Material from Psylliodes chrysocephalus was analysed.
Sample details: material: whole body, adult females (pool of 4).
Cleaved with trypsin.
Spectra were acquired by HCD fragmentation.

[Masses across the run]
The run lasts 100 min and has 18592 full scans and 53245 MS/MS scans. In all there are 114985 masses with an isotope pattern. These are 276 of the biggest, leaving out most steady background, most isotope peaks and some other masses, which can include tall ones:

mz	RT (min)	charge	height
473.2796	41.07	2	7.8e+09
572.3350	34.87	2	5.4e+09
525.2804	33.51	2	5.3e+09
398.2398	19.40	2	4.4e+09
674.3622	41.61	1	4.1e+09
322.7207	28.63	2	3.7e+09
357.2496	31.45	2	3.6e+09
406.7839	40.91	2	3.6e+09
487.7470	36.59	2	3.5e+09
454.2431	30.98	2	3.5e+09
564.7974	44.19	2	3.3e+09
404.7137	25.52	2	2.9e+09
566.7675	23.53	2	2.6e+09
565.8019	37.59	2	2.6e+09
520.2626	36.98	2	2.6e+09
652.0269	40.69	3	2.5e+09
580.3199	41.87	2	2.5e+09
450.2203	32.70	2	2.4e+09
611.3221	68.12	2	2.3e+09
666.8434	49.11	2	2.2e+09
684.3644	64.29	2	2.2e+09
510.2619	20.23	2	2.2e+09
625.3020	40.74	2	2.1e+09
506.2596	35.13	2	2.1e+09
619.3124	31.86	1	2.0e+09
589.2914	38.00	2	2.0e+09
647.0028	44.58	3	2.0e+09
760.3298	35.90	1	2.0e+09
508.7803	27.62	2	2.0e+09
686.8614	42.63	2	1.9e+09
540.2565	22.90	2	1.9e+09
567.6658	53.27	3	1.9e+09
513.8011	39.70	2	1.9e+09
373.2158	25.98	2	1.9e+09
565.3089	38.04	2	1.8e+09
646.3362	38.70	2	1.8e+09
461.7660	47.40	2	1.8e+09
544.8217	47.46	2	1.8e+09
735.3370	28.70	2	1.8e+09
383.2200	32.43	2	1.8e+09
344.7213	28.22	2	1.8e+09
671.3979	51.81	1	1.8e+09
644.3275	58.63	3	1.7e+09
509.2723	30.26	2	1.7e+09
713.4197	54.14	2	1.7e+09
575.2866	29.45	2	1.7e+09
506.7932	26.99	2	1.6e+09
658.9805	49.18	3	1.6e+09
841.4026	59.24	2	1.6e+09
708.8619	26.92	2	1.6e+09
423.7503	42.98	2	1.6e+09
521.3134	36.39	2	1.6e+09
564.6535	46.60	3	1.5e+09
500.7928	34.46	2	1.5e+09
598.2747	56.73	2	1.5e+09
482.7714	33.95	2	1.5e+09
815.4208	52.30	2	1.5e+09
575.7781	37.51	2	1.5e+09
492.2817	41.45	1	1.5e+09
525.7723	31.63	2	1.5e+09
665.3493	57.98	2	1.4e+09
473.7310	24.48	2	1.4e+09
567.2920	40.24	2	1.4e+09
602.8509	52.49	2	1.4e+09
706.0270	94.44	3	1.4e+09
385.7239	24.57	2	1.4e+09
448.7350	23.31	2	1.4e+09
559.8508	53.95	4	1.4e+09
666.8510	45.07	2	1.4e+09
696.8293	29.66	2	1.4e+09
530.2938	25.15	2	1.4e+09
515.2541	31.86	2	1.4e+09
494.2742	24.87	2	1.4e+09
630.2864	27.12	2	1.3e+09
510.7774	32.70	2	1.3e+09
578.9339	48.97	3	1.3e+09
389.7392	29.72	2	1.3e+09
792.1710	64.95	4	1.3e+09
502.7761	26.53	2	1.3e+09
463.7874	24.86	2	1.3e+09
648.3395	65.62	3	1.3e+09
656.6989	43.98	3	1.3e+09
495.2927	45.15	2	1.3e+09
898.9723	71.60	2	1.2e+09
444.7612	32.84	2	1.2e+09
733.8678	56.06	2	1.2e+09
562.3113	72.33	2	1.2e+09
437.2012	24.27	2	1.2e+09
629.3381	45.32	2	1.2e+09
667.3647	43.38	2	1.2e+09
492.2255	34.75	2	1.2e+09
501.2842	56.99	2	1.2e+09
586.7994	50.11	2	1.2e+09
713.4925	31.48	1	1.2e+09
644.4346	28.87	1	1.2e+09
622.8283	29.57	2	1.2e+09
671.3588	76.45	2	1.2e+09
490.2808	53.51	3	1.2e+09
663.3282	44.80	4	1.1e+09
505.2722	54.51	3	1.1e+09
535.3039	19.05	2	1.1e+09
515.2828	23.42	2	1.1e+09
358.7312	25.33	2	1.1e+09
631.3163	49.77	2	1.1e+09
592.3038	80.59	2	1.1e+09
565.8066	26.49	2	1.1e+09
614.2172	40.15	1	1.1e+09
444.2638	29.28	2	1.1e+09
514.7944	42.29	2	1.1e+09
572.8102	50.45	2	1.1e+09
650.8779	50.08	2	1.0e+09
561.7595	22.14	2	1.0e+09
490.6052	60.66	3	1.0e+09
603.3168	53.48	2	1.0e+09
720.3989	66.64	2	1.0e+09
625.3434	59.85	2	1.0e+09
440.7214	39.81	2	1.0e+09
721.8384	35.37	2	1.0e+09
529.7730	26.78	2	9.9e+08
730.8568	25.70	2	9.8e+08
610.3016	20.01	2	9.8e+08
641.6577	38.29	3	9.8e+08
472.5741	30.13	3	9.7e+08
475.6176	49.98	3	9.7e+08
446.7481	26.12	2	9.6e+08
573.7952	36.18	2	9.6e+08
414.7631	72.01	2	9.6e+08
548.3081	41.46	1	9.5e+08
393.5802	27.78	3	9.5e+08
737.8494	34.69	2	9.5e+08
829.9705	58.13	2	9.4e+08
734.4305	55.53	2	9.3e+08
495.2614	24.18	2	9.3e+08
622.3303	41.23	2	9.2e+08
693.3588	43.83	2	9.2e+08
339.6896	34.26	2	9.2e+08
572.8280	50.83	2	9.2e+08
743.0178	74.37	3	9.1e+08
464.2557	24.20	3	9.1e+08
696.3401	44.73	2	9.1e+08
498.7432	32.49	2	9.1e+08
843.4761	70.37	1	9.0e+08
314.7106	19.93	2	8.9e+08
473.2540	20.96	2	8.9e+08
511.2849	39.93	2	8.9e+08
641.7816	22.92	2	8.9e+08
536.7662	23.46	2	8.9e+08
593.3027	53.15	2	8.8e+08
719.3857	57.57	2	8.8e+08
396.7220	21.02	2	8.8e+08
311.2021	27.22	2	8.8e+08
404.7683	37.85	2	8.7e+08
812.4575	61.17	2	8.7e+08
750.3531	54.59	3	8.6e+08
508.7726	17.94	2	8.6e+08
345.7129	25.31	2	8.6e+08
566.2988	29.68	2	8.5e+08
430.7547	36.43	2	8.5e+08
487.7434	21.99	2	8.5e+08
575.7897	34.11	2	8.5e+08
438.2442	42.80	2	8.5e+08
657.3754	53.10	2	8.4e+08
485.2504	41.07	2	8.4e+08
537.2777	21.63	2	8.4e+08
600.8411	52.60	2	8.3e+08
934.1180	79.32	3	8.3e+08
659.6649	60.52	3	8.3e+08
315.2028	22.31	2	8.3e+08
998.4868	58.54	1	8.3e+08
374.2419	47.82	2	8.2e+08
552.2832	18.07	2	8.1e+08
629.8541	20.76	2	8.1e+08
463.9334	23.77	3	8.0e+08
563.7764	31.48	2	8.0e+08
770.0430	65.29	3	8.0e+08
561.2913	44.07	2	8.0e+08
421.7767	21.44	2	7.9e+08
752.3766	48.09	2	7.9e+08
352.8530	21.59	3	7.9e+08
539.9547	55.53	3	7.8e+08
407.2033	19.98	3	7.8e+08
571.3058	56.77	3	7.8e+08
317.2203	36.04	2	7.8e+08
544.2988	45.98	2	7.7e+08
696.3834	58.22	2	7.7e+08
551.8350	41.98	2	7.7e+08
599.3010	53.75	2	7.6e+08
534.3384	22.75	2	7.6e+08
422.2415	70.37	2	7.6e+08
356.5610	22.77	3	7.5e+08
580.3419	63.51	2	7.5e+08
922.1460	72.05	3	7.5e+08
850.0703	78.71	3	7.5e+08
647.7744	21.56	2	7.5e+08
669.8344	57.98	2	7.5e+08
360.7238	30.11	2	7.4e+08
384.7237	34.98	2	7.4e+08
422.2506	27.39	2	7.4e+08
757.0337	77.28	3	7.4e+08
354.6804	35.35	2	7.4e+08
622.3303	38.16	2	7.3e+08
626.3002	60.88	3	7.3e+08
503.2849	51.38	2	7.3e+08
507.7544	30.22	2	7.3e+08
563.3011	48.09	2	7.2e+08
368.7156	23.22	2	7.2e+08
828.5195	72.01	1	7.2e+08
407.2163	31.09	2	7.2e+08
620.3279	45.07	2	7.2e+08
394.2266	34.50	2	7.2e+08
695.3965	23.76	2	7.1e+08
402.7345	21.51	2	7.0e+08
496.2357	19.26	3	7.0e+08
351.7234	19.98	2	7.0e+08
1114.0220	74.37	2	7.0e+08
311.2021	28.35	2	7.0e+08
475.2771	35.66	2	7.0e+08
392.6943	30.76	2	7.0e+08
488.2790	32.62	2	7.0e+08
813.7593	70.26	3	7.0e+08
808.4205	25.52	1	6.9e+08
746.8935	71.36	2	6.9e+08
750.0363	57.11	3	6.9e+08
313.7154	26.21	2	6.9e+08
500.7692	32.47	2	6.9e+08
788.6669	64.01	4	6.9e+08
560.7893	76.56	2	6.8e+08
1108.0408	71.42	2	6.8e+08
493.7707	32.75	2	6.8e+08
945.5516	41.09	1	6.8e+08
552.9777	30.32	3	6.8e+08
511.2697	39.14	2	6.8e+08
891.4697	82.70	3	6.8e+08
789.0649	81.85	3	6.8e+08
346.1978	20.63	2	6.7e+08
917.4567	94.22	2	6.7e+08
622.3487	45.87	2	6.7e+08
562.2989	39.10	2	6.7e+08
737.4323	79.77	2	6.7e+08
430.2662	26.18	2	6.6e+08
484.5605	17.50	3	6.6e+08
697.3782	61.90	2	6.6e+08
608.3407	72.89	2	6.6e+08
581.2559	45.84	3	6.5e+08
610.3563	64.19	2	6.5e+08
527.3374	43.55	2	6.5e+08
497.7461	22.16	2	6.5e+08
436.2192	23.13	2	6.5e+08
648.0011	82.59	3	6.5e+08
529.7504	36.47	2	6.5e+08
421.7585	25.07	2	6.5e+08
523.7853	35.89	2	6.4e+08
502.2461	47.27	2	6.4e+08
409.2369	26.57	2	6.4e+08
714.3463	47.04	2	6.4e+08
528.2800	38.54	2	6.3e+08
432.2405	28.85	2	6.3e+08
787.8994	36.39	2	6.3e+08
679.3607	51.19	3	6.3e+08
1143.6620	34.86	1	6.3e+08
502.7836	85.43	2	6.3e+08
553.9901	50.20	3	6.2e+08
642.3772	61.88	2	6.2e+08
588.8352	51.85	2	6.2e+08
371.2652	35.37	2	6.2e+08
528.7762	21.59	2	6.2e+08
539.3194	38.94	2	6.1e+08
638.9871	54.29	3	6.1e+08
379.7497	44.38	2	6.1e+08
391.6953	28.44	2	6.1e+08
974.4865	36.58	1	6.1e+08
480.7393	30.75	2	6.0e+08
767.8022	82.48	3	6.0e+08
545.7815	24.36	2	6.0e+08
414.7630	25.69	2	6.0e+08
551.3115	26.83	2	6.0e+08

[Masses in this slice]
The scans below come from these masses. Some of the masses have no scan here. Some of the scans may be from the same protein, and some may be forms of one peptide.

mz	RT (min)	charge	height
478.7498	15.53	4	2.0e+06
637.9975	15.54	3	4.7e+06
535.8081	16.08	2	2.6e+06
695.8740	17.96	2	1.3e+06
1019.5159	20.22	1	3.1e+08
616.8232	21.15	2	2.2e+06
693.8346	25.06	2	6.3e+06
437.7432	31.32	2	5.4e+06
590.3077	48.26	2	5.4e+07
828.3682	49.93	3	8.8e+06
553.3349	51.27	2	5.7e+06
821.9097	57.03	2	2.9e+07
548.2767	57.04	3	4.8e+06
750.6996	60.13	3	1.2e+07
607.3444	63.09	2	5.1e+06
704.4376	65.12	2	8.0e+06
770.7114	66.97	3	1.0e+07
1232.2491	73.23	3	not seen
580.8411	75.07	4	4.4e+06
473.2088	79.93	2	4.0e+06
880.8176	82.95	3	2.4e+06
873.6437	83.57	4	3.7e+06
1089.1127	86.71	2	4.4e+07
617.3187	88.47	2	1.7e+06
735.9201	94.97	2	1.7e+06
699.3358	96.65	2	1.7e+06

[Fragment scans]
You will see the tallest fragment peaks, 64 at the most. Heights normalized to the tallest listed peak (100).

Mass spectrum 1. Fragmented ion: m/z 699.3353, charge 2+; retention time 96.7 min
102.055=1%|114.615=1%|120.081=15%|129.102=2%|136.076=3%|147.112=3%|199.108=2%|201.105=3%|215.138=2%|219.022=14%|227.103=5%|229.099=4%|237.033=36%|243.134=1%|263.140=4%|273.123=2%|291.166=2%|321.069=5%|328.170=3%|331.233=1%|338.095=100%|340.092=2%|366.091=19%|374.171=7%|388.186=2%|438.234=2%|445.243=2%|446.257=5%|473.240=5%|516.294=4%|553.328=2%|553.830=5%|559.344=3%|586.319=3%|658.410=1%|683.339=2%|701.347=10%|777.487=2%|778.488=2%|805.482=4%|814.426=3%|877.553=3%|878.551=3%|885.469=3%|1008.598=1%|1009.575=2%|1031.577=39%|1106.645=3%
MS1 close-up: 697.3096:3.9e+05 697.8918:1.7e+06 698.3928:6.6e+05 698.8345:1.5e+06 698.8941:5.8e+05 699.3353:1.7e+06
Possible identities: not identified

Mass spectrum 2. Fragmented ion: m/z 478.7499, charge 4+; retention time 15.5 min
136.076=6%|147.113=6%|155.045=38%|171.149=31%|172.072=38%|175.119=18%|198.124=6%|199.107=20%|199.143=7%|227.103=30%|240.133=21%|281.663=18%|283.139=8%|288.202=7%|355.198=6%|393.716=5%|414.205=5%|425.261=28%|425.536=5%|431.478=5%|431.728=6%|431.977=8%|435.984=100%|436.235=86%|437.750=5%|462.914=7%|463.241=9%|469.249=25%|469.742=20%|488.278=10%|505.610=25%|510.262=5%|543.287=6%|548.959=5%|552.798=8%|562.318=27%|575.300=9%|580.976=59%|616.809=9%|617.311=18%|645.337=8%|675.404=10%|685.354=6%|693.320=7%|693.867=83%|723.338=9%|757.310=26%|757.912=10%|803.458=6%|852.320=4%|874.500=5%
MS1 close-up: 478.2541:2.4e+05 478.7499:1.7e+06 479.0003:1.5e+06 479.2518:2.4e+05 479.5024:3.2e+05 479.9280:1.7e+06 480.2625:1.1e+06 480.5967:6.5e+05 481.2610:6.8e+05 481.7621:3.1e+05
Possible identities:
1. GNPEKPGQETAQIHHIR | high
Protein: Small ribosomal subunit protein uS10 (PSYICH_LOCUS15737, A0A9P0GJI8)
Ions assigned: y1 175.119 | y2 288.202 | y3 425.261 | y4 562.318 | y4(2+) 281.663 | y5 675.404 | y6 803.458 | y7 874.500 | y7(2+) 437.750 | y8(2+) 488.278 | y9(2+) 552.798 | y11(2+) 645.337 | y12(2+) 693.867 | y12(3+) 462.914 | y13(2+) 757.912 | y13(3+) 505.610 | y15(3+) 580.976 | y15(4+) 435.984 | b2 172.072 | y12-NH3(2+) 685.354 | b2-NH3 155.045 | internal PE-CO 199.107 | internal PE 227.103 | internal PGQ 283.139 | internal PEK 355.198 | y15(4+) isotope 436.235

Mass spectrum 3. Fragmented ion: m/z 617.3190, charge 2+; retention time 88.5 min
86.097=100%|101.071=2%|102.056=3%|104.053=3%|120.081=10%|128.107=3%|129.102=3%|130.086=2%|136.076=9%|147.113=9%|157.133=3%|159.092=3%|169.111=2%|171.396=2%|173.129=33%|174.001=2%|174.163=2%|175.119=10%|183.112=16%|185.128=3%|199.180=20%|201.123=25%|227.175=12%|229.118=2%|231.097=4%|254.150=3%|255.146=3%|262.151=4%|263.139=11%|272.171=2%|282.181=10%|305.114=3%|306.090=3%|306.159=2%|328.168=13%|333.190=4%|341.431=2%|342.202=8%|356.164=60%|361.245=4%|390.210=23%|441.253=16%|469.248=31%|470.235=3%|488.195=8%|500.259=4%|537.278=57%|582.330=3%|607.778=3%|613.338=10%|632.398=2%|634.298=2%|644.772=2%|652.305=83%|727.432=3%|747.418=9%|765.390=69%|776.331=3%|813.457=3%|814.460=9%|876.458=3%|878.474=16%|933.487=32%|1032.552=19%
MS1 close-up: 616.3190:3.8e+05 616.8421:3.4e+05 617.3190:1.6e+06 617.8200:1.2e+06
Possible identities:
1. [-17.0265]-QMLLLDFGASR | high
Protein: ABC1 atypical kinase-like domain-containing protein (PSYICH_LOCUS13315, A0A9P0D2R0)
Ions assigned: y1 175.119 | y2 262.151 | y3 333.190 | y4 390.210 | y5 537.278 | y6 652.305 | y7 765.390 | y8 878.474 | b3 356.164 | b4 469.248 | b5 582.330 | y6-H2O 634.298 | a3 328.168 | a4 441.253 | internal LL-CO 199.180 | internal LD-CO 201.123 | internal LL 227.175 | internal LD 229.118 | internal LLD 342.202 | L/I immonium 86.097 | Q immonium 101.071 | M immonium 104.053 | F immonium 120.081

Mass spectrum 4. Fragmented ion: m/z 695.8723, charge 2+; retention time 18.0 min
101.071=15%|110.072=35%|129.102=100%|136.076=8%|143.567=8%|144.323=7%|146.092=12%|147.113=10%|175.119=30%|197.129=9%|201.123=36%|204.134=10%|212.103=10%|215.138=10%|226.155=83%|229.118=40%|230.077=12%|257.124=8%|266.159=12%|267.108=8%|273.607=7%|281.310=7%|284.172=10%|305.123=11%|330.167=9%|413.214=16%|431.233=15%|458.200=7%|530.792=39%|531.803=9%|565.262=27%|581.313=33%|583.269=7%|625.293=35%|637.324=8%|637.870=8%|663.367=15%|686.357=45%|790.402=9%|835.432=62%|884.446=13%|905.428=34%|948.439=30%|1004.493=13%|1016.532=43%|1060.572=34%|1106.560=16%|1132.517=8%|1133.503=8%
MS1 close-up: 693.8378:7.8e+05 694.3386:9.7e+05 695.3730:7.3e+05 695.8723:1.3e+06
Possible identities:
1. DITPKPIPDEHK via the M+1 peak | low
2. DITPKPLPDEHK via the M+1 peak | low
Protein: Uncharacterized protein (PSYICH_LOCUS9024, A0A9P0GFR7)
Ions assigned (top candidate): y1 147.113 | y2 284.172 | y3 413.214 | y5 625.293 | y7 835.432 | y9 1060.572 | y9(2+) 530.792 | y10(2+) 581.313 | b2 229.118 | b3 330.167 | b10 1106.560 | y1-H2O 129.102 | y2-H2O 266.159 | a2 201.123 | parent-H2O(2+) 686.357 | internal IT-H2O 197.129 | internal IT 215.138 | internal PK 226.155 | internal EH 267.108 | H immonium 110.072

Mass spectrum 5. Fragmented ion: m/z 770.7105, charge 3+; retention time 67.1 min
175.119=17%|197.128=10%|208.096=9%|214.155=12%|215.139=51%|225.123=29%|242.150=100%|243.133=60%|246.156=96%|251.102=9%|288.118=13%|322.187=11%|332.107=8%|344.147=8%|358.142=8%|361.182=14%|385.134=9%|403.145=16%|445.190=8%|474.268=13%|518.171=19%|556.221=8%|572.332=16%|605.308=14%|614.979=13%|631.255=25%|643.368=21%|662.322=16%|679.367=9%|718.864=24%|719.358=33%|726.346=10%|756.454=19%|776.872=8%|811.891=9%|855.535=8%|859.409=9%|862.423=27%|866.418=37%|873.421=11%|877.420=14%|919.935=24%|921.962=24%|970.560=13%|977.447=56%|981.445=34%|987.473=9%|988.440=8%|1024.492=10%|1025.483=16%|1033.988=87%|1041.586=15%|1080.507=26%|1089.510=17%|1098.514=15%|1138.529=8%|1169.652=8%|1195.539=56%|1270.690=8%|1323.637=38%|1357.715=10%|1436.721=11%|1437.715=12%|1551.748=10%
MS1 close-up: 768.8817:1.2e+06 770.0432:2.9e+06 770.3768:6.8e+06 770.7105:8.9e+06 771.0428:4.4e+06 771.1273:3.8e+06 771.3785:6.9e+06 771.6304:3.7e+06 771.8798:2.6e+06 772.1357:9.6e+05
Possible identities:
1. GNKTDQVYSSRSLDAHPFMR via the M+1 peak | very low
Protein: Uncharacterized protein (PSYICH_LOCUS12373, A0A9P0GK55), if the peptide is right
Ions assigned: y1 175.119 | b10 1080.507 | b12 1323.637 | b12(2+) 662.322 | b13 1436.721 | b13(2+) 718.864 | b14 1551.748 | b15(2+) 811.891 | b7-NH3 726.346 | b13 isotope 1437.715

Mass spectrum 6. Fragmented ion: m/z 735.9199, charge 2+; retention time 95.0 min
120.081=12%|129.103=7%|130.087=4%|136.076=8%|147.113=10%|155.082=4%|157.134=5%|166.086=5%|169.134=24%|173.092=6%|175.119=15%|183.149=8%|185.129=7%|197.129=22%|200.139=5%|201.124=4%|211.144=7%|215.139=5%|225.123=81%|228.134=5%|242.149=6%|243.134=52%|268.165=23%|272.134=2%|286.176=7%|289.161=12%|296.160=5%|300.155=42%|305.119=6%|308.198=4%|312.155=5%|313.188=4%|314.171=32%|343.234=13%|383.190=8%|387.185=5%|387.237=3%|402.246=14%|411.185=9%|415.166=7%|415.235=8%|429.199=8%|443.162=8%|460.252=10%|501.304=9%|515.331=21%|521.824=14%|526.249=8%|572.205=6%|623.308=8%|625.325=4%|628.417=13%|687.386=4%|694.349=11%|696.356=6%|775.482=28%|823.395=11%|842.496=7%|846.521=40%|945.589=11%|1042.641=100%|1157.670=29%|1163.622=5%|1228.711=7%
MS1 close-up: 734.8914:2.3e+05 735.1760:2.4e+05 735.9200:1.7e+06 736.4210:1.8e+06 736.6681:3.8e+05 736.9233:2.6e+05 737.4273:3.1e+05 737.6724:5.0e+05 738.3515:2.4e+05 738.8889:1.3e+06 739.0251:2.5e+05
Possible identities: unidentified

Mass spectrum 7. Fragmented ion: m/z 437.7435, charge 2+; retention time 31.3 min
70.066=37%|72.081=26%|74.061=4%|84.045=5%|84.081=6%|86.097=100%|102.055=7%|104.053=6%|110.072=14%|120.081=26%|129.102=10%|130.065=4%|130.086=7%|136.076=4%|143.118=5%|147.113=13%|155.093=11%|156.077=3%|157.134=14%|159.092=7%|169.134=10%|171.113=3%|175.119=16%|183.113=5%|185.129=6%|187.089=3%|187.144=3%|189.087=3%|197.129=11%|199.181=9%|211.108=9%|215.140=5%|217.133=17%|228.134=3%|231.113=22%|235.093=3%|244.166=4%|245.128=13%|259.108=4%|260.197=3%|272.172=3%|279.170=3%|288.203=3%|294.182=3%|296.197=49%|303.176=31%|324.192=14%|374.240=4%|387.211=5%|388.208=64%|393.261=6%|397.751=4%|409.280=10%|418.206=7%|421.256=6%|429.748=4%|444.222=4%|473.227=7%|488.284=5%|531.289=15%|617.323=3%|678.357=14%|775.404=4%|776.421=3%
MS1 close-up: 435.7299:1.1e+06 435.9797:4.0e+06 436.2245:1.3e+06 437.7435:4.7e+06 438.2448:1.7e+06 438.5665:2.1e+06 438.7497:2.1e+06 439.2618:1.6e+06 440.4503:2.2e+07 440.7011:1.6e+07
Possible identities:
1. VPFIDQR | high
Protein: glutathione transferase (PSYICH_LOCUS2825, A0A9P0CIJ5)
Ions assigned: y1 175.119 | y2 303.176 | y3 418.206 | y4 531.289 | y5 678.357 | y6 775.404 | y6(2+) 388.208 | b2 197.129 | a2 169.134 | internal PF-CO 217.133 | internal PF 245.128 | P immonium 70.066 | V immonium 72.081 | Q-NH3 immonium 84.045 | L/I immonium 86.097 | F immonium 120.081

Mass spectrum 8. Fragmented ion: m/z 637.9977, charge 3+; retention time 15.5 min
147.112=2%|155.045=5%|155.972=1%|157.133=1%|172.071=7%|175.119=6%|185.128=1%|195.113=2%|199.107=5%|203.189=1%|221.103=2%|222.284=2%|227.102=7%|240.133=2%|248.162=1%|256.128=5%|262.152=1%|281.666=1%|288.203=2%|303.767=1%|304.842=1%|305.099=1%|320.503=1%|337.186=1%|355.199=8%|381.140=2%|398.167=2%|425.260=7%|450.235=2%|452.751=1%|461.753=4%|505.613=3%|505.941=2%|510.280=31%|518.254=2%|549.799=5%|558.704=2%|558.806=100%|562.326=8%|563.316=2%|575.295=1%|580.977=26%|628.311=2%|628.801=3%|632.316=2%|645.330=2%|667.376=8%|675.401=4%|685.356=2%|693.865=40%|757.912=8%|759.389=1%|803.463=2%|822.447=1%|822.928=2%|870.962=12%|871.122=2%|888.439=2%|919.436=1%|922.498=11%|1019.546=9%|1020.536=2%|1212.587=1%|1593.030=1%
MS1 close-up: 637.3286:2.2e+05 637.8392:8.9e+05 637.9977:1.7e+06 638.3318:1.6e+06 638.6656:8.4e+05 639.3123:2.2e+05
Same neutral mass as scan 2, at another charge and at about the same time. Shared peaks include scan 2's y3, y4, y4(2+), y5, y6, y12(2+), y13(2+) and y15(3+).
Possible identities:
1. GNPEKPGQETAQIHHIR | high
Protein: Small ribosomal subunit protein uS10 (PSYICH_LOCUS15737, A0A9P0GJI8)
Ions assigned: y1 175.119 | y2 288.203 | y3 425.260 | y4 562.326 | y4(2+) 281.666 | y5 675.401 | y6 803.463 | y12(2+) 693.865 | y13(2+) 757.912 | y15(2+) 870.962 | y15(3+) 580.977 | b2 172.071 | b4 398.167 | y12-NH3(2+) 685.356 | b2-NH3 155.045 | b4-NH3 381.140 | b9-H2O 919.436 | parent-NH3(3+) 632.316 | internal PEK-H2O 337.186 | internal PEK 355.199

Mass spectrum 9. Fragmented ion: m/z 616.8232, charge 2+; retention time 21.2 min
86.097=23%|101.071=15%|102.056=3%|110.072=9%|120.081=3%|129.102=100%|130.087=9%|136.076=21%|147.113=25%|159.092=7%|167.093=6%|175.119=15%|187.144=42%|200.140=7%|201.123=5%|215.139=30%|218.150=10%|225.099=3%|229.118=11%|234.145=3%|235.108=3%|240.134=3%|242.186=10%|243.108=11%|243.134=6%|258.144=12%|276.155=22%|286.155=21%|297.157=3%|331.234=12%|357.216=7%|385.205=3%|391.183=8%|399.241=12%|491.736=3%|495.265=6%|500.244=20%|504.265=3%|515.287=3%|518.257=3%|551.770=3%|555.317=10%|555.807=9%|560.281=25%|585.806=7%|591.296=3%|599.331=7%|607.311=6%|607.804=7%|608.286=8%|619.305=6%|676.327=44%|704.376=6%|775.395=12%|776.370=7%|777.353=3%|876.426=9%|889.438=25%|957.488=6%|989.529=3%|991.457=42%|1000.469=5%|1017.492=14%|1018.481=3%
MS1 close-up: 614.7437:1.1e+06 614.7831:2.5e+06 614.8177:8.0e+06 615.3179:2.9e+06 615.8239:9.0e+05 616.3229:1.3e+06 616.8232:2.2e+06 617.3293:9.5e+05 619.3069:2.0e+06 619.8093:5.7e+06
Possible identities:
1. LKN[+0.9840]GDLSIDEK | high
Protein: SH3 domain-binding glutamic acid-rich protein (PSYICH_LOCUS3795, A0A9P0CPU9)
Ions assigned: y1 147.113 | y2 276.155 | y3 391.183 | y4 504.265 | y5 591.296 | y6 704.376 | y8 876.426 | y9 991.457 | y10(2+) 560.281 | b2 242.186 | b3 357.216 | b9 957.488 | y1-H2O 129.102 | y1-NH3 130.087 | y2-H2O 258.144 | y10-NH3(2+) 551.770 | L/I immonium 86.097 | E immonium 102.056

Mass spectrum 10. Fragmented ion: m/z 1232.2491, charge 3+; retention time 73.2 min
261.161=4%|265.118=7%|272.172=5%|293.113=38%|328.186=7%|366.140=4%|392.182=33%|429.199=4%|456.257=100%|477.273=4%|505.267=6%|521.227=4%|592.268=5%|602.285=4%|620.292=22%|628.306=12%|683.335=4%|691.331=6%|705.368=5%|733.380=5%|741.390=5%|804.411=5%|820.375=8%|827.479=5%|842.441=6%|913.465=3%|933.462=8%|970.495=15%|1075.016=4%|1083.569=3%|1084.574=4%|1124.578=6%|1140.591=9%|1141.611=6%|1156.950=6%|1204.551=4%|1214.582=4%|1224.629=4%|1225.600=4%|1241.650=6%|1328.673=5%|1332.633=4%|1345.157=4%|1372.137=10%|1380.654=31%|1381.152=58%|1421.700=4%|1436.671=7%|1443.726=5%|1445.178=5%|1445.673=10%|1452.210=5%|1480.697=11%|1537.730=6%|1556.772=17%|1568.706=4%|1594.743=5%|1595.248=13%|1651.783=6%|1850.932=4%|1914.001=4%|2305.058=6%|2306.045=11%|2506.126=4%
Possible identities:
1. YEVIDIAEPGAEEAKDFMQ[+0.9840]NNSTGLGATIGDPSPR via the M+1 peak | low
2. YEVIDIAEPGAEEAKDFMQNN[+0.9840]STGLGATIGDPSPR via the M+1 peak | very low
3. YEVIDIAEPGAEEAKDFMQNNSTGLGATIGDPSPR via the M+2 peak | very low
Protein: SH3 domain-binding glutamic acid-rich protein (PSYICH_LOCUS3795, A0A9P0CPU9)
Ions assigned (top candidate): y2 272.172 | y4 456.257 | y6 628.306 | y7 741.390 | y8 842.441 | y9 913.465 | y10 970.495 | y11 1083.569 | y12 1140.591 | y13 1241.650 | y14 1328.673 | y16 1556.772 | y26(2+) 1332.633 | y27(2+) 1381.152 | y28(2+) 1445.673 | y30(2+) 1537.730 | y31(2+) 1595.248 | y32(2+) 1651.783 | b2 293.113 | b3 392.182 | b4 505.267 | b5 620.292 | b6 733.380 | b7 804.411 | b8 933.462 | y13-NH3 1224.629 | y27-H2O(2+) 1372.137 | y28-H2O(2+) 1436.671 | b5-H2O 602.285 | a2 265.118 | a4 477.273 | internal VID 328.186 | internal DIAE 429.199 | y11 isotope 1084.574

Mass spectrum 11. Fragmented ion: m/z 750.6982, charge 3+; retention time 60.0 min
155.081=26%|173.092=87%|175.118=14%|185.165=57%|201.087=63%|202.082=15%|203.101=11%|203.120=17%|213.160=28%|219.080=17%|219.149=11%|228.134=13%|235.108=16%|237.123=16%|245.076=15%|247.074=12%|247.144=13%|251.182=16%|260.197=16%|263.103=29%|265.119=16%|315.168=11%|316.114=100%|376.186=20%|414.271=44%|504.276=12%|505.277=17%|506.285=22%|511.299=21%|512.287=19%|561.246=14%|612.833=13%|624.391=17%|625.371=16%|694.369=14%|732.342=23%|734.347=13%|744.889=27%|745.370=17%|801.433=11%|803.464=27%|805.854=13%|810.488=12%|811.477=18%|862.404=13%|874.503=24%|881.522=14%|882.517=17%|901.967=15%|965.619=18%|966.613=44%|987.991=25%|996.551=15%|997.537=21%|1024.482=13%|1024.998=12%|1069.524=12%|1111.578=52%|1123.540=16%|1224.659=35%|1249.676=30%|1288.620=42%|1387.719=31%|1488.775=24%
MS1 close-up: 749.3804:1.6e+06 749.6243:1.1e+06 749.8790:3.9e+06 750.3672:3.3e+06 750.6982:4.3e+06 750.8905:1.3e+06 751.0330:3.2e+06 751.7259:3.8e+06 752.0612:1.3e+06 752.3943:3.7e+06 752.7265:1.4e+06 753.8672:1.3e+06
Possible identities: unknown

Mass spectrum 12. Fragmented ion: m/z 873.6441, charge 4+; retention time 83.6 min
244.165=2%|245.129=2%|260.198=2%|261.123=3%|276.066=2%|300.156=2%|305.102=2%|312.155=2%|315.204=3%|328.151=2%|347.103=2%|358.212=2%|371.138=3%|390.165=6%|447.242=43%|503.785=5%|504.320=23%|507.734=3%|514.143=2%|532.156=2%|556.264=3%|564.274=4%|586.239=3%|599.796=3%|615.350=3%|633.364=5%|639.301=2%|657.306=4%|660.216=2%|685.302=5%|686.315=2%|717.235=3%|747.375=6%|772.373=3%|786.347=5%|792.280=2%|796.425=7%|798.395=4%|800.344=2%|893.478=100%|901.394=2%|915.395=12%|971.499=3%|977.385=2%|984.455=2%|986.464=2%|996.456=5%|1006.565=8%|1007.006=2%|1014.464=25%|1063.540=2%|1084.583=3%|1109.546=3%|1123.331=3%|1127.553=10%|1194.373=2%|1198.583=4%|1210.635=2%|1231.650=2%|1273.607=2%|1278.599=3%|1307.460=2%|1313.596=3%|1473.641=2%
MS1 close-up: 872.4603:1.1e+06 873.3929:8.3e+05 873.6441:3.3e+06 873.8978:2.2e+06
Possible identities: no reliable match

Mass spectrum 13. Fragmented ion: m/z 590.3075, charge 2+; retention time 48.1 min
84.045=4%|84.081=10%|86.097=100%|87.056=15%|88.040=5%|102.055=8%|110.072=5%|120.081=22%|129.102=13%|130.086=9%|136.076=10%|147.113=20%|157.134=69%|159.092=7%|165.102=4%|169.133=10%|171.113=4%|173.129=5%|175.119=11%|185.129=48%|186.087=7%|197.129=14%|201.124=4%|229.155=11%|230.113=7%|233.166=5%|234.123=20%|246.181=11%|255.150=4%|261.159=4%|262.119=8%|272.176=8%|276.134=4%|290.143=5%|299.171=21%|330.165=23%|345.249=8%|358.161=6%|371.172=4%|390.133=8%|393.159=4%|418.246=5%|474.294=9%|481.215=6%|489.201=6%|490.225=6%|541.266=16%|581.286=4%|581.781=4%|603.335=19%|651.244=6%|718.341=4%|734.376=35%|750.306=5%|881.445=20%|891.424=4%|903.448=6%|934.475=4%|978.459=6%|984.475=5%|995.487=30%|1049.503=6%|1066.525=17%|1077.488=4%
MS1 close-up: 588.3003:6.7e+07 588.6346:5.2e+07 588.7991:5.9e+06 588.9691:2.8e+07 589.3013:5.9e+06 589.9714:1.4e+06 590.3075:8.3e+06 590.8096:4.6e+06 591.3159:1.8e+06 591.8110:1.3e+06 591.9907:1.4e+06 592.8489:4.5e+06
Possible identities:
1. LANFMEEVVK | high
Protein: 4a-hydroxytetrahydrobiopterin dehydratase (PSYICH_LOCUS11305, A0A9P0D1Y1)
Ions assigned: y1 147.113 | y2 246.181 | y3 345.249 | y4 474.294 | y5 603.335 | y6 734.376 | y7 881.445 | y8 995.487 | y9 1066.525 | b2 185.129 | b3 299.171 | y1-H2O 129.102 | y1-NH3 130.086 | y2-NH3 229.155 | y8-NH3 978.459 | y9-NH3 1049.503 | a2 157.134 | internal AN 186.087 | internal NF-CO 234.123 | internal NF 262.119 | internal EEV 358.161 | internal MEE 390.133 | internal NFM 393.159 | internal MEEV 489.201 | E-H2O immonium 84.045 | K-NH3 immonium 84.081 | L/I immonium 86.097 | N immonium 87.056 | E immonium 102.055 | F immonium 120.081

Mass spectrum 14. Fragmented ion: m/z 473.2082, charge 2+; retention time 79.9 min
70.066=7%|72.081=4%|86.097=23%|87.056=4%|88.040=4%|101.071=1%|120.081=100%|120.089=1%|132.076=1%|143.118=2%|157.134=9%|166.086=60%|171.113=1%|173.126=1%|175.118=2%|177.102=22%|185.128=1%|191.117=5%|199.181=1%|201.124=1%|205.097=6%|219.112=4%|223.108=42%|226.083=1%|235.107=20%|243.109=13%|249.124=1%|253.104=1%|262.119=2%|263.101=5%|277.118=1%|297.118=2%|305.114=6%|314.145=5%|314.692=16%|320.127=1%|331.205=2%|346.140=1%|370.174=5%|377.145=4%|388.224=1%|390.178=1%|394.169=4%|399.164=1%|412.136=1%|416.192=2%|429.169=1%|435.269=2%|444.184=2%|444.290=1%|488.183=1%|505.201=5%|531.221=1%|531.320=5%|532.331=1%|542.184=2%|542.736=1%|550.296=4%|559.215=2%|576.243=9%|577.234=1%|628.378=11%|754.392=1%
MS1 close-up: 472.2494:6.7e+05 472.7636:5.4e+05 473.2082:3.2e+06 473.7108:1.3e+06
Possible identities:
1. DFNQAFGF | high
Protein: 4a-hydroxytetrahydrobiopterin dehydratase (PSYICH_LOCUS11305, A0A9P0D1Y1)
Ions assigned: y1 166.086 | y2 223.108 | y3 370.174 | b2 263.101 | b3 377.145 | b4 505.201 | b5 576.243 | y2-H2O 205.097 | b4-NH3 488.183 | b5-NH3 559.215 | a1 88.040 | a2 235.107 | internal AF-CO 191.117 | internal AF 219.112 | internal NQ 243.109 | internal FN 262.119 | internal NQA 314.145 | internal FNQ 390.178 | N immonium 87.056 | Q immonium 101.071 | F immonium 120.081

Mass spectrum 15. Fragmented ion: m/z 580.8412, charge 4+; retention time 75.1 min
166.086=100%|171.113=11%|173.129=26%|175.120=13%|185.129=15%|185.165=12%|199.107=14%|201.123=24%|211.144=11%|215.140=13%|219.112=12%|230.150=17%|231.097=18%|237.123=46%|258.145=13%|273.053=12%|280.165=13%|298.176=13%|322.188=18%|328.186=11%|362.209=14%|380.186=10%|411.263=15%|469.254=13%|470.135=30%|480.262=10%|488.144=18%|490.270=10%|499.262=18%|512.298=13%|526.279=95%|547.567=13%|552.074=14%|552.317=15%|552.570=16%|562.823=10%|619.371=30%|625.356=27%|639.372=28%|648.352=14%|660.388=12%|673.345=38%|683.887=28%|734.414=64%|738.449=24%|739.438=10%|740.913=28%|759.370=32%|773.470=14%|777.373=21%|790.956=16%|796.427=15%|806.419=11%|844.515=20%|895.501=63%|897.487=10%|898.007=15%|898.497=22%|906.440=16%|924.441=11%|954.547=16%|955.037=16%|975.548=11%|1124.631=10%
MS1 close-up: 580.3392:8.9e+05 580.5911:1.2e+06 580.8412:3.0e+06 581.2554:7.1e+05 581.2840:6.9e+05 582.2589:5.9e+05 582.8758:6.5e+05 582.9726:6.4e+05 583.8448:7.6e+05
Possible identities:
1. IPTVIDVLTELTKPSVLHSQK via the M+2 peak | high
Protein: ABC1 atypical kinase-like domain-containing protein (PSYICH_LOCUS13315, A0A9P0D2R0)
Ions assigned: y3 362.209 | y4 499.262 | y8 895.501 | y9(2+) 512.298 | y10 1124.631 | y10(2+) 562.823 | y11(2+) 619.371 | y12(2+) 683.887 | y13(2+) 734.414 | y14(2+) 790.956 | y16(2+) 898.007 | y17(2+) 954.547 | b2 211.144 | b4 411.263 | b6 639.372 | b7 738.449 | y2-NH3 258.145 | internal PTV-H2O 280.165 | internal PTV 298.176 | internal VID 328.186 | internal PTVIDV 625.356

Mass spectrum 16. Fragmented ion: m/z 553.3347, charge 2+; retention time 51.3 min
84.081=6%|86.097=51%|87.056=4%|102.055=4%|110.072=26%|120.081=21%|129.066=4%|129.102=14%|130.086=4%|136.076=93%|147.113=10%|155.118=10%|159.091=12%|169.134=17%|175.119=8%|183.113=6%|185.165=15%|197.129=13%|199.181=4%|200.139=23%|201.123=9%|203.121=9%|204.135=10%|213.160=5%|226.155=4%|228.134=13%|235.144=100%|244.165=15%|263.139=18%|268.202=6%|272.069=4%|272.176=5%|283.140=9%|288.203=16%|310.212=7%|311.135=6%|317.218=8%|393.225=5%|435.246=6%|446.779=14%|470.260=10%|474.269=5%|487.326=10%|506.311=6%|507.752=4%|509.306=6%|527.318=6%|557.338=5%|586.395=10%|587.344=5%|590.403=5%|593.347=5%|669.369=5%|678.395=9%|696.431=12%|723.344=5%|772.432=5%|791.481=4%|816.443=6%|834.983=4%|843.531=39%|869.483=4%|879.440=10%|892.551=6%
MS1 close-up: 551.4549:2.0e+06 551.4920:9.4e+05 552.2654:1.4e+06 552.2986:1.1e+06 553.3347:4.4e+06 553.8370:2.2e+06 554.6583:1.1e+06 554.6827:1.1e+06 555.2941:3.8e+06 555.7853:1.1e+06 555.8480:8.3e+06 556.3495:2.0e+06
Possible identities:
1. YVGSIVGLIGK | high
Protein: glutathione transferase (PSYICH_LOCUS2825, A0A9P0CIJ5)
Ions assigned: y1 147.113 | y2 204.135 | y3 317.218 | y5 487.326 | y5(2+) 244.165 | y6 586.395 | y9 843.531 | b2 263.139 | y1-H2O 129.102 | y1-NH3 130.086 | a2 235.144 | internal SI-H2O 183.113 | internal IV-CO 185.165 | internal SI 201.123 | internal IV 213.160 | K-NH3 immonium 84.081 | L/I immonium 86.097 | Y immonium 136.076
Likely interfering peptide: VSLHAGLIPGQIADLR, charge 3, m/z 553.99; its peaks: y1 175.119 | y2 288.203 | y4 474.269 | b7 678.395 | y7 772.432 | b8 791.481 | y8 869.483

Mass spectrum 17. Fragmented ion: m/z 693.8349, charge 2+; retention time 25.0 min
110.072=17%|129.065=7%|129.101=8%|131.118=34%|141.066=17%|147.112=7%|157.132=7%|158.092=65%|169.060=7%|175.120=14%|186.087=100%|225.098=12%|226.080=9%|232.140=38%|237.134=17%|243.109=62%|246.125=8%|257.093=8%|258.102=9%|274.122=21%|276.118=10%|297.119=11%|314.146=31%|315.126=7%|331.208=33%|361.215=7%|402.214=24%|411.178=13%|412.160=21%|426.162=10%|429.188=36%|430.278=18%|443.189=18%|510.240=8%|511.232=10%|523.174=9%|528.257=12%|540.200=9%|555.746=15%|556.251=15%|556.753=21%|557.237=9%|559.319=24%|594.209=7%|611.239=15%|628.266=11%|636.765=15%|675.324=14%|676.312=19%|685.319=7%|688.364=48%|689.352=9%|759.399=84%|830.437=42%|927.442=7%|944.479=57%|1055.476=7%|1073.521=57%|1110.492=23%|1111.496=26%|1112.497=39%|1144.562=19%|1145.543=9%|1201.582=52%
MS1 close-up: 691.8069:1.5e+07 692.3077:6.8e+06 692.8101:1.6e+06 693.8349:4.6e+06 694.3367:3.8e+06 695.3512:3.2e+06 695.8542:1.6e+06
Possible identities:
1. NAGAENAAEEVVGR | high
Protein: Uncharacterized protein (PSYICH_LOCUS3861, A0A9P0G7L7)
Ions assigned: y1 175.120 | y2 232.140 | y3 331.208 | y4 430.278 | y5 559.319 | y6 688.364 | y7 759.399 | y8 830.437 | y9 944.479 | y10 1073.521 | y11 1144.562 | y12 1201.582 | b2 186.087 | b3 243.109 | b4 314.146 | b5 443.189 | b6 557.237 | b7 628.266 | y10-H2O(2+) 528.257 | b2-NH3 169.060 | b3-H2O 225.098 | b3-NH3 226.080 | b4-NH3 297.119 | b5-NH3 426.162 | b6-NH3 540.200 | b7-NH3 611.239 | a2 158.092 | parent-NH3(2+) 685.319 | internal AG 129.065

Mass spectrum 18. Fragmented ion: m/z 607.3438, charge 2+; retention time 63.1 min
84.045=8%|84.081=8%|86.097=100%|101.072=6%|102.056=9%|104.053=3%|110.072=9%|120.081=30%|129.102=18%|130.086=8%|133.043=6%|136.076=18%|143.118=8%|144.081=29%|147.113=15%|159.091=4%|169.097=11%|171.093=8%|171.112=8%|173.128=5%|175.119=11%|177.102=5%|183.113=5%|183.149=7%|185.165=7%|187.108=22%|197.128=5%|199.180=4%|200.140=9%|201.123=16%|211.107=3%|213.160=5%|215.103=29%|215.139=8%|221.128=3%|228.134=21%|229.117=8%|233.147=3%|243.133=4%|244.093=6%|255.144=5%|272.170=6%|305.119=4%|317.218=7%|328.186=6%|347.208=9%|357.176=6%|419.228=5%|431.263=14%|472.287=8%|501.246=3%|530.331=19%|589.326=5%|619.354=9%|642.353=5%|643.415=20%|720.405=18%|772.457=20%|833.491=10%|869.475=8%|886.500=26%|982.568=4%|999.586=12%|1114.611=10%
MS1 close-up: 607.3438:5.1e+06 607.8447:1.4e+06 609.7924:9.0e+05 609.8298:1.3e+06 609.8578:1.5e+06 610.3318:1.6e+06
Possible identities:
1. VDLNELVNGLK | high
Protein: long-chain-fatty-acid--CoA ligase (PSYICH_LOCUS8477, A0A9P0D1U8)
Ions assigned: y1 147.113 | y3 317.218 | y4 431.263 | y5 530.331 | y6 643.415 | y7 772.457 | y8 886.500 | y9 999.586 | y10 1114.611 | b2 215.103 | b3 328.186 | y1-H2O 129.102 | y1-NH3 130.086 | y8-NH3 869.475 | y9-NH3 982.568 | a2 187.108 | internal GL-CO 143.118 | internal GL 171.112 | internal LV-CO 185.165 | internal DL-CO 201.123 | internal LV 213.160 | internal EL-CO 215.139 | internal DL 229.117 | internal EL 243.133 | internal NE 244.093 | internal LNE 357.176 | E-H2O immonium 84.045 | K-NH3 immonium 84.081 | L/I immonium 86.097 | E immonium 102.056
Likely interfering peptide: LNNSGLC[+57.0215]QVITFTVPR, charge 3, m/z 606.99; its peaks: y1 175.119 | b2 228.134 | y2 272.170 | y4 472.287 | y5 619.354 | y6 720.405 | y7 833.491

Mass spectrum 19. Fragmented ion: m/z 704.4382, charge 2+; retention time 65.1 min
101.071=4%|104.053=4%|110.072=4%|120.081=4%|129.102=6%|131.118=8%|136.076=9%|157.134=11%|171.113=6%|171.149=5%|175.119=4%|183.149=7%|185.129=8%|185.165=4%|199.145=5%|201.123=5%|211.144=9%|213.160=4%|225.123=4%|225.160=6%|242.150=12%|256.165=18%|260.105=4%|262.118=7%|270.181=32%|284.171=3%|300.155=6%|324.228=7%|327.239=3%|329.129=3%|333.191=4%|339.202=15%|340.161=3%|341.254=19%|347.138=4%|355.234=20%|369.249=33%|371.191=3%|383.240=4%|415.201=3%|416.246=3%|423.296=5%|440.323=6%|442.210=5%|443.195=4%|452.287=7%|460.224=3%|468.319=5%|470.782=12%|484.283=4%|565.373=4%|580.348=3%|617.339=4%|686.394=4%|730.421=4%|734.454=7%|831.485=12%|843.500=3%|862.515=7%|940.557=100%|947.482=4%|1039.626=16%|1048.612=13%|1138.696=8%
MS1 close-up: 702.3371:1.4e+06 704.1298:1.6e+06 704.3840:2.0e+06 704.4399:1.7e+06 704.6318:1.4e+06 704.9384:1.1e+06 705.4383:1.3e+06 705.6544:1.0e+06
Possible identities:
1. IGVVVPLINTNLR | high
Protein: long-chain-fatty-acid--CoA ligase (PSYICH_LOCUS8477, A0A9P0D1U8)
Ions assigned: y1 175.119 | y5 617.339 | y6 730.421 | y7 843.500 | y8 940.557 | y8(2+) 470.782 | y9 1039.626 | y10 1138.696 | b2 171.113 | b3 270.181 | b4 369.249 | b5 468.319 | b6 565.373 | a4 341.254 | a5 440.323 | internal VV-CO 171.149 | internal PL-CO 183.149 | internal VV 199.145 | internal PL 211.144 | internal GVV 256.165 | internal PLI 324.228 | internal GVVV 355.234 | internal VPLI 423.296

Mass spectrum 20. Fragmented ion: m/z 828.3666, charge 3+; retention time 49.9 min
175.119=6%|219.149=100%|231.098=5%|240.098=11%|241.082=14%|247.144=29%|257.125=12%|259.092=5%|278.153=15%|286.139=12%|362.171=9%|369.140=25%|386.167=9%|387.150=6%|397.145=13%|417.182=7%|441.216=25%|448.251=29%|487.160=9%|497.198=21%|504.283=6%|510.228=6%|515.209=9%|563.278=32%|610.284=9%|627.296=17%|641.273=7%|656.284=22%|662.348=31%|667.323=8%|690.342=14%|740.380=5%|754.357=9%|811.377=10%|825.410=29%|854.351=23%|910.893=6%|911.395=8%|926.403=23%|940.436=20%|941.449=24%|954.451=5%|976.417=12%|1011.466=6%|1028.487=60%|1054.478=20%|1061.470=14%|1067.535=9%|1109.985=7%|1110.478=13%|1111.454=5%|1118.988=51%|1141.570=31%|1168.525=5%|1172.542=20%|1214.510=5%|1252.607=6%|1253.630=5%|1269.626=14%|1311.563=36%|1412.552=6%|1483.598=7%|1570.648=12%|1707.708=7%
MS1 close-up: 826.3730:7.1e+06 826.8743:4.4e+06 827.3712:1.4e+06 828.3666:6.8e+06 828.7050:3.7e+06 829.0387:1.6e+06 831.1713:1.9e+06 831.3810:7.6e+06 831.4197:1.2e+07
Possible identities:
1. FVDGLMIHSGDPC[+57.0215]NDYVDTATR | fairly high
Protein: 40S ribosomal protein S3 (PSYICH_LOCUS3492, A0A9P0G4L9)
Ions assigned: y1 175.119 | y4 448.251 | y5 563.278 | y6 662.348 | y7 825.410 | y8 940.436 | y9 1054.478 | y10 1214.510 | y11 1311.563 | y11(2+) 656.284 | y13 1483.598 | y14 1570.648 | y15 1707.708 | y15(2+) 854.351 | y16(2+) 910.893 | y17(2+) 976.417 | y19(2+) 1061.470 | y20(2+) 1118.988 | y21(2+) 1168.525 | b2 247.144 | b3 362.171 | b11 1172.542 | y20-H2O(2+) 1109.985 | y20-NH3(2+) 1110.478 | a2 219.149 | internal DGL 286.139 | internal HSGD 397.145 | internal DGLM 417.182 | internal DPC[+57.0215]N 487.160 | y16(2+) isotope 911.395

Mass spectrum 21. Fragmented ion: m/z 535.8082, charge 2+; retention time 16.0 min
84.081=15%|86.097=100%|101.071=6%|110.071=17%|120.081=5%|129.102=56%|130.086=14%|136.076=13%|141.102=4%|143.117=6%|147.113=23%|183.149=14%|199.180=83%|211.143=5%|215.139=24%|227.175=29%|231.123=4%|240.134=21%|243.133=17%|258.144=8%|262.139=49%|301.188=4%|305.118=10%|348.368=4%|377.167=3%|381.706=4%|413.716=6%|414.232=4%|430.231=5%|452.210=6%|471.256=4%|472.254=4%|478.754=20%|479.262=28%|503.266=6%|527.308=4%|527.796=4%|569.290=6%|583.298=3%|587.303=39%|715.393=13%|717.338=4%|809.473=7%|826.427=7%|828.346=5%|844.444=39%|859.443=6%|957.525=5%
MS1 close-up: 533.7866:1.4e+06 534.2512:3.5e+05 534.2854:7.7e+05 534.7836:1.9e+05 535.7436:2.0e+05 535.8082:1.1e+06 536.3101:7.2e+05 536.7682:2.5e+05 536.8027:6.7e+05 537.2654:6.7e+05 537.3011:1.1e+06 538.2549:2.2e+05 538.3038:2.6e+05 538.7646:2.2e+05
Possible identities:
1. IIEKPIDDK | high
Protein: Uncharacterized protein (PSYICH_LOCUS9024, A0A9P0GFR7)
Ions assigned: y1 147.113 | y2 262.139 | y3 377.167 | y5 587.303 | y6 715.393 | y7 844.444 | y8 957.525 | y8(2+) 479.262 | b2 227.175 | b7 809.473 | y1-H2O 129.102 | y1-NH3 130.086 | y5-H2O 569.290 | y7-H2O 826.427 | y7-H2O(2+) 413.716 | a2 199.180 | internal PI-CO 183.149 | internal PI 211.143 | internal IE-CO 215.139 | internal EK-H2O 240.134 | internal IE 243.133 | internal EK 258.144 | K-NH3 immonium 84.081 | L/I immonium 86.097

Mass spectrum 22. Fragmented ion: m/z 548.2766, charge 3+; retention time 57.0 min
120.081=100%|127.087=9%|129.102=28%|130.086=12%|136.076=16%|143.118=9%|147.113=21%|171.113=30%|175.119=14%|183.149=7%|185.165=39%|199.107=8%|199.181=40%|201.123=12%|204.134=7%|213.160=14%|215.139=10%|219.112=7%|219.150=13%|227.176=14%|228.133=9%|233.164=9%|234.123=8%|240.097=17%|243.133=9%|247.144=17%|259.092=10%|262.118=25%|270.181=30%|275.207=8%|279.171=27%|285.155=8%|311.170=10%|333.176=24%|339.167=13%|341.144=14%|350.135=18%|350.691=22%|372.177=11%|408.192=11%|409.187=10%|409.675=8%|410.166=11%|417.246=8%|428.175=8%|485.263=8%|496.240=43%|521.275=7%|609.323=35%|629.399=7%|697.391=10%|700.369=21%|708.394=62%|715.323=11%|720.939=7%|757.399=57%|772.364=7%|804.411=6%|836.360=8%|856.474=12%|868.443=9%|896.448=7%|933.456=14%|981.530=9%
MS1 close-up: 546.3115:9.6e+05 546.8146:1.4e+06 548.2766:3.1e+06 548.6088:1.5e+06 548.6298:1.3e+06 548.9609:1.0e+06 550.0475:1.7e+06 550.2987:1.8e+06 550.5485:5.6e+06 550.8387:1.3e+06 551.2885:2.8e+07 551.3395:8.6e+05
Possible identities:
1. FNFPENSVVLYGEK | high
Protein: 40S ribosomal protein S3 (PSYICH_LOCUS3492, A0A9P0G4L9)
Ions assigned: y1 147.113 | y3 333.176 | y4 496.240 | y5 609.323 | y6 708.394 | b2 262.118 | b3 409.187 | b7 836.360 | y1-H2O 129.102 | y1-NH3 130.086 | a2 234.123 | internal PEN 341.144 | internal YGE 350.135 | internal PENS 428.175 | F immonium 120.081 | Y immonium 136.076

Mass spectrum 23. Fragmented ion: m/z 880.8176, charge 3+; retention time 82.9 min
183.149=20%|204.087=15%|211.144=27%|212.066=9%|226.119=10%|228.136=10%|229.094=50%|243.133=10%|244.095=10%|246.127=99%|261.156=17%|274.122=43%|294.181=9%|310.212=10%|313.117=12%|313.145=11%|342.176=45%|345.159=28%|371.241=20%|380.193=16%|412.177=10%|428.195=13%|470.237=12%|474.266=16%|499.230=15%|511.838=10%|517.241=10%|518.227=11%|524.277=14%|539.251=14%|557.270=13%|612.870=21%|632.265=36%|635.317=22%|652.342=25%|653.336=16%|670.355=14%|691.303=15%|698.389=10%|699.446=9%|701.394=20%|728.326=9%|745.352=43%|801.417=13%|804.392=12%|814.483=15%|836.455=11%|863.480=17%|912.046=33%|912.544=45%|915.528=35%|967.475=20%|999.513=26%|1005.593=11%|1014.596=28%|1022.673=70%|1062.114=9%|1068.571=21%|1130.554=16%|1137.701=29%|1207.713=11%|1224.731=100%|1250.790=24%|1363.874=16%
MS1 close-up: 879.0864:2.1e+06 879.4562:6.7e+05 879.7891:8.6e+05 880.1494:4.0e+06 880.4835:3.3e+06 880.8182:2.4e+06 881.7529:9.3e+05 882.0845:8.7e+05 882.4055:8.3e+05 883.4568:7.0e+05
Possible identities:
1. NNIQSIPDSFANLPLVTLNLNVNK via the M+2 peak | high
Protein: B3/B4 tRNA-binding domain-containing protein (PSYICH_LOCUS12357, A0A9P0D7X6)
Ions assigned: y2 261.156 | y4 474.266 | y5(2+) 294.181 | y6 701.394 | y7 814.483 | y8 915.528 | y9 1014.596 | y11 1224.731 | y11(2+) 612.870 | b2 229.094 | b3 342.176 | b4 470.237 | b5 557.270 | b6 670.355 | y11-NH3 1207.713 | b2-NH3 212.066 | b5-H2O 539.251 | b6-H2O 652.342 | internal PLV 310.212 | internal PDSFA 518.227 | internal PDSFAN 632.265

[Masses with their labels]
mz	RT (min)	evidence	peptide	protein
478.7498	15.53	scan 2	GNPEKPGQETAQIHHIR	Small ribosomal subunit protein uS10 (A0A9P0GJI8)
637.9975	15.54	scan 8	GNPEKPGQETAQIHHIR	Small ribosomal subunit protein uS10 (A0A9P0GJI8)
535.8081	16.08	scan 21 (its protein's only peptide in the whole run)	IIEKPIDDK	Uncharacterized protein (A0A9P0GFR7) (rests on one peptide)
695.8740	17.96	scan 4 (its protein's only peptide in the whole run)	DITPKPIPDEHK via the M+1 peak (I or L uncertain)	Uncharacterized protein (A0A9P0GFR7) (rests on one peptide)
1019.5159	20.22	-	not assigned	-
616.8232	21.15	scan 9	LKN[+0.9840]GDLSIDEK	SH3 domain-binding glutamic acid-rich protein (A0A9P0CPU9)
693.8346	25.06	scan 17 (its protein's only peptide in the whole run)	NAGAENAAEEVVGR	Uncharacterized protein (A0A9P0G7L7) (rests on one peptide)
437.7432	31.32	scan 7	VPFIDQR	glutathione transferase (A0A9P0CIJ5)
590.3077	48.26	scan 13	LANFMEEVVK	4a-hydroxytetrahydrobiopterin dehydratase (A0A9P0D1Y1)
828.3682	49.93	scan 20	FVDGLMIHSGDPC[+57.0215]NDYVDTATR	40S ribosomal protein S3 (A0A9P0G4L9)
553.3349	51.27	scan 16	YVGSIVGLIGK	glutathione transferase (A0A9P0CIJ5)
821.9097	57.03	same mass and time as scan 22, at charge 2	FNFPENSVVLYGEK	40S ribosomal protein S3 (A0A9P0G4L9)
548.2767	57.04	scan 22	FNFPENSVVLYGEK	40S ribosomal protein S3 (A0A9P0G4L9)
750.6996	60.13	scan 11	not assigned	-
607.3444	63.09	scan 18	VDLNELVNGLK	long-chain-fatty-acid--CoA ligase (A0A9P0D1U8)
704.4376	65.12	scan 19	IGVVVPLINTNLR	long-chain-fatty-acid--CoA ligase (A0A9P0D1U8)
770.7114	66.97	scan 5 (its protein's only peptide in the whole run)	GNKTDQVYSSRSLDAHPFMR via the M+1 peak (only a guess)	Uncharacterized protein (A0A9P0GK55), if the peptide is right (rests on one peptide)
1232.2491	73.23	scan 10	YEVIDIAEPGAEEAKDFMQ[+0.9840]NNSTGLGATIGDPSPR via the M+1 peak (uncertain)	SH3 domain-binding glutamic acid-rich protein (A0A9P0CPU9)
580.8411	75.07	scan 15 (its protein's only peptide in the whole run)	IPTVIDVLTELTKPSVLHSQK via the M+2 peak	ABC1 atypical kinase-like domain-containing protein (A0A9P0D2R0) (rests on one peptide)
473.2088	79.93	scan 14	DFNQAFGF	4a-hydroxytetrahydrobiopterin dehydratase (A0A9P0D1Y1)
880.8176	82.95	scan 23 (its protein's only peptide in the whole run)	NNIQSIPDSFANLPLVTLNLNVNK via the M+2 peak	B3/B4 tRNA-binding domain-containing protein (A0A9P0D7X6) (rests on one peptide)
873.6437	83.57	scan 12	not assigned	-
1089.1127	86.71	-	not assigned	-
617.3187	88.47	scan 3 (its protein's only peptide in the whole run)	[-17.0265]-QMLLLDFGASR	ABC1 atypical kinase-like domain-containing protein (A0A9P0D2R0) (rests on one peptide)
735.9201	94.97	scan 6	not assigned	-
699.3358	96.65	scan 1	not assigned	-

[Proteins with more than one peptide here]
- Scans 3 and 15: 2 peptides of ABC1 atypical kinase-like domain-containing protein (PSYICH_LOCUS13315, A0A9P0D2R0). These scans cover residues 90-110 and 521-531 of its 665 residues.
- Scans 4 and 21: 2 peptides of Uncharacterized protein (PSYICH_LOCUS9024, A0A9P0GFR7). These scans cover residues 1979-1990 and 2058-2066 of its 16965 residues.
- Scans 7 and 16: 2 peptides of glutathione transferase (PSYICH_LOCUS2825, A0A9P0CIJ5). These scans cover residues 27-33 and 70-80 of its 212 residues.
- Scans 9 and 10: 2 peptides of SH3 domain-binding glutamic acid-rich protein (PSYICH_LOCUS3795, A0A9P0CPU9). These scans cover residues 34-68 and 119-129 of its 257 residues.
- Scans 13 and 14: 2 peptides of 4a-hydroxytetrahydrobiopterin dehydratase (PSYICH_LOCUS11305, A0A9P0D1Y1). These scans cover residues 98-105 and 148-157 of its 161 residues.
- Scans 18 and 19: 2 peptides of long-chain-fatty-acid--CoA ligase (PSYICH_LOCUS8477, A0A9P0D1U8). These scans cover residues 208-220 and 621-631 of its 704 residues.
- Scans 20 and 22: 2 peptides of 40S ribosomal protein S3 (PSYICH_LOCUS3492, A0A9P0G4L9). These scans cover residues 77-90 and 152-173 of its 241 residues.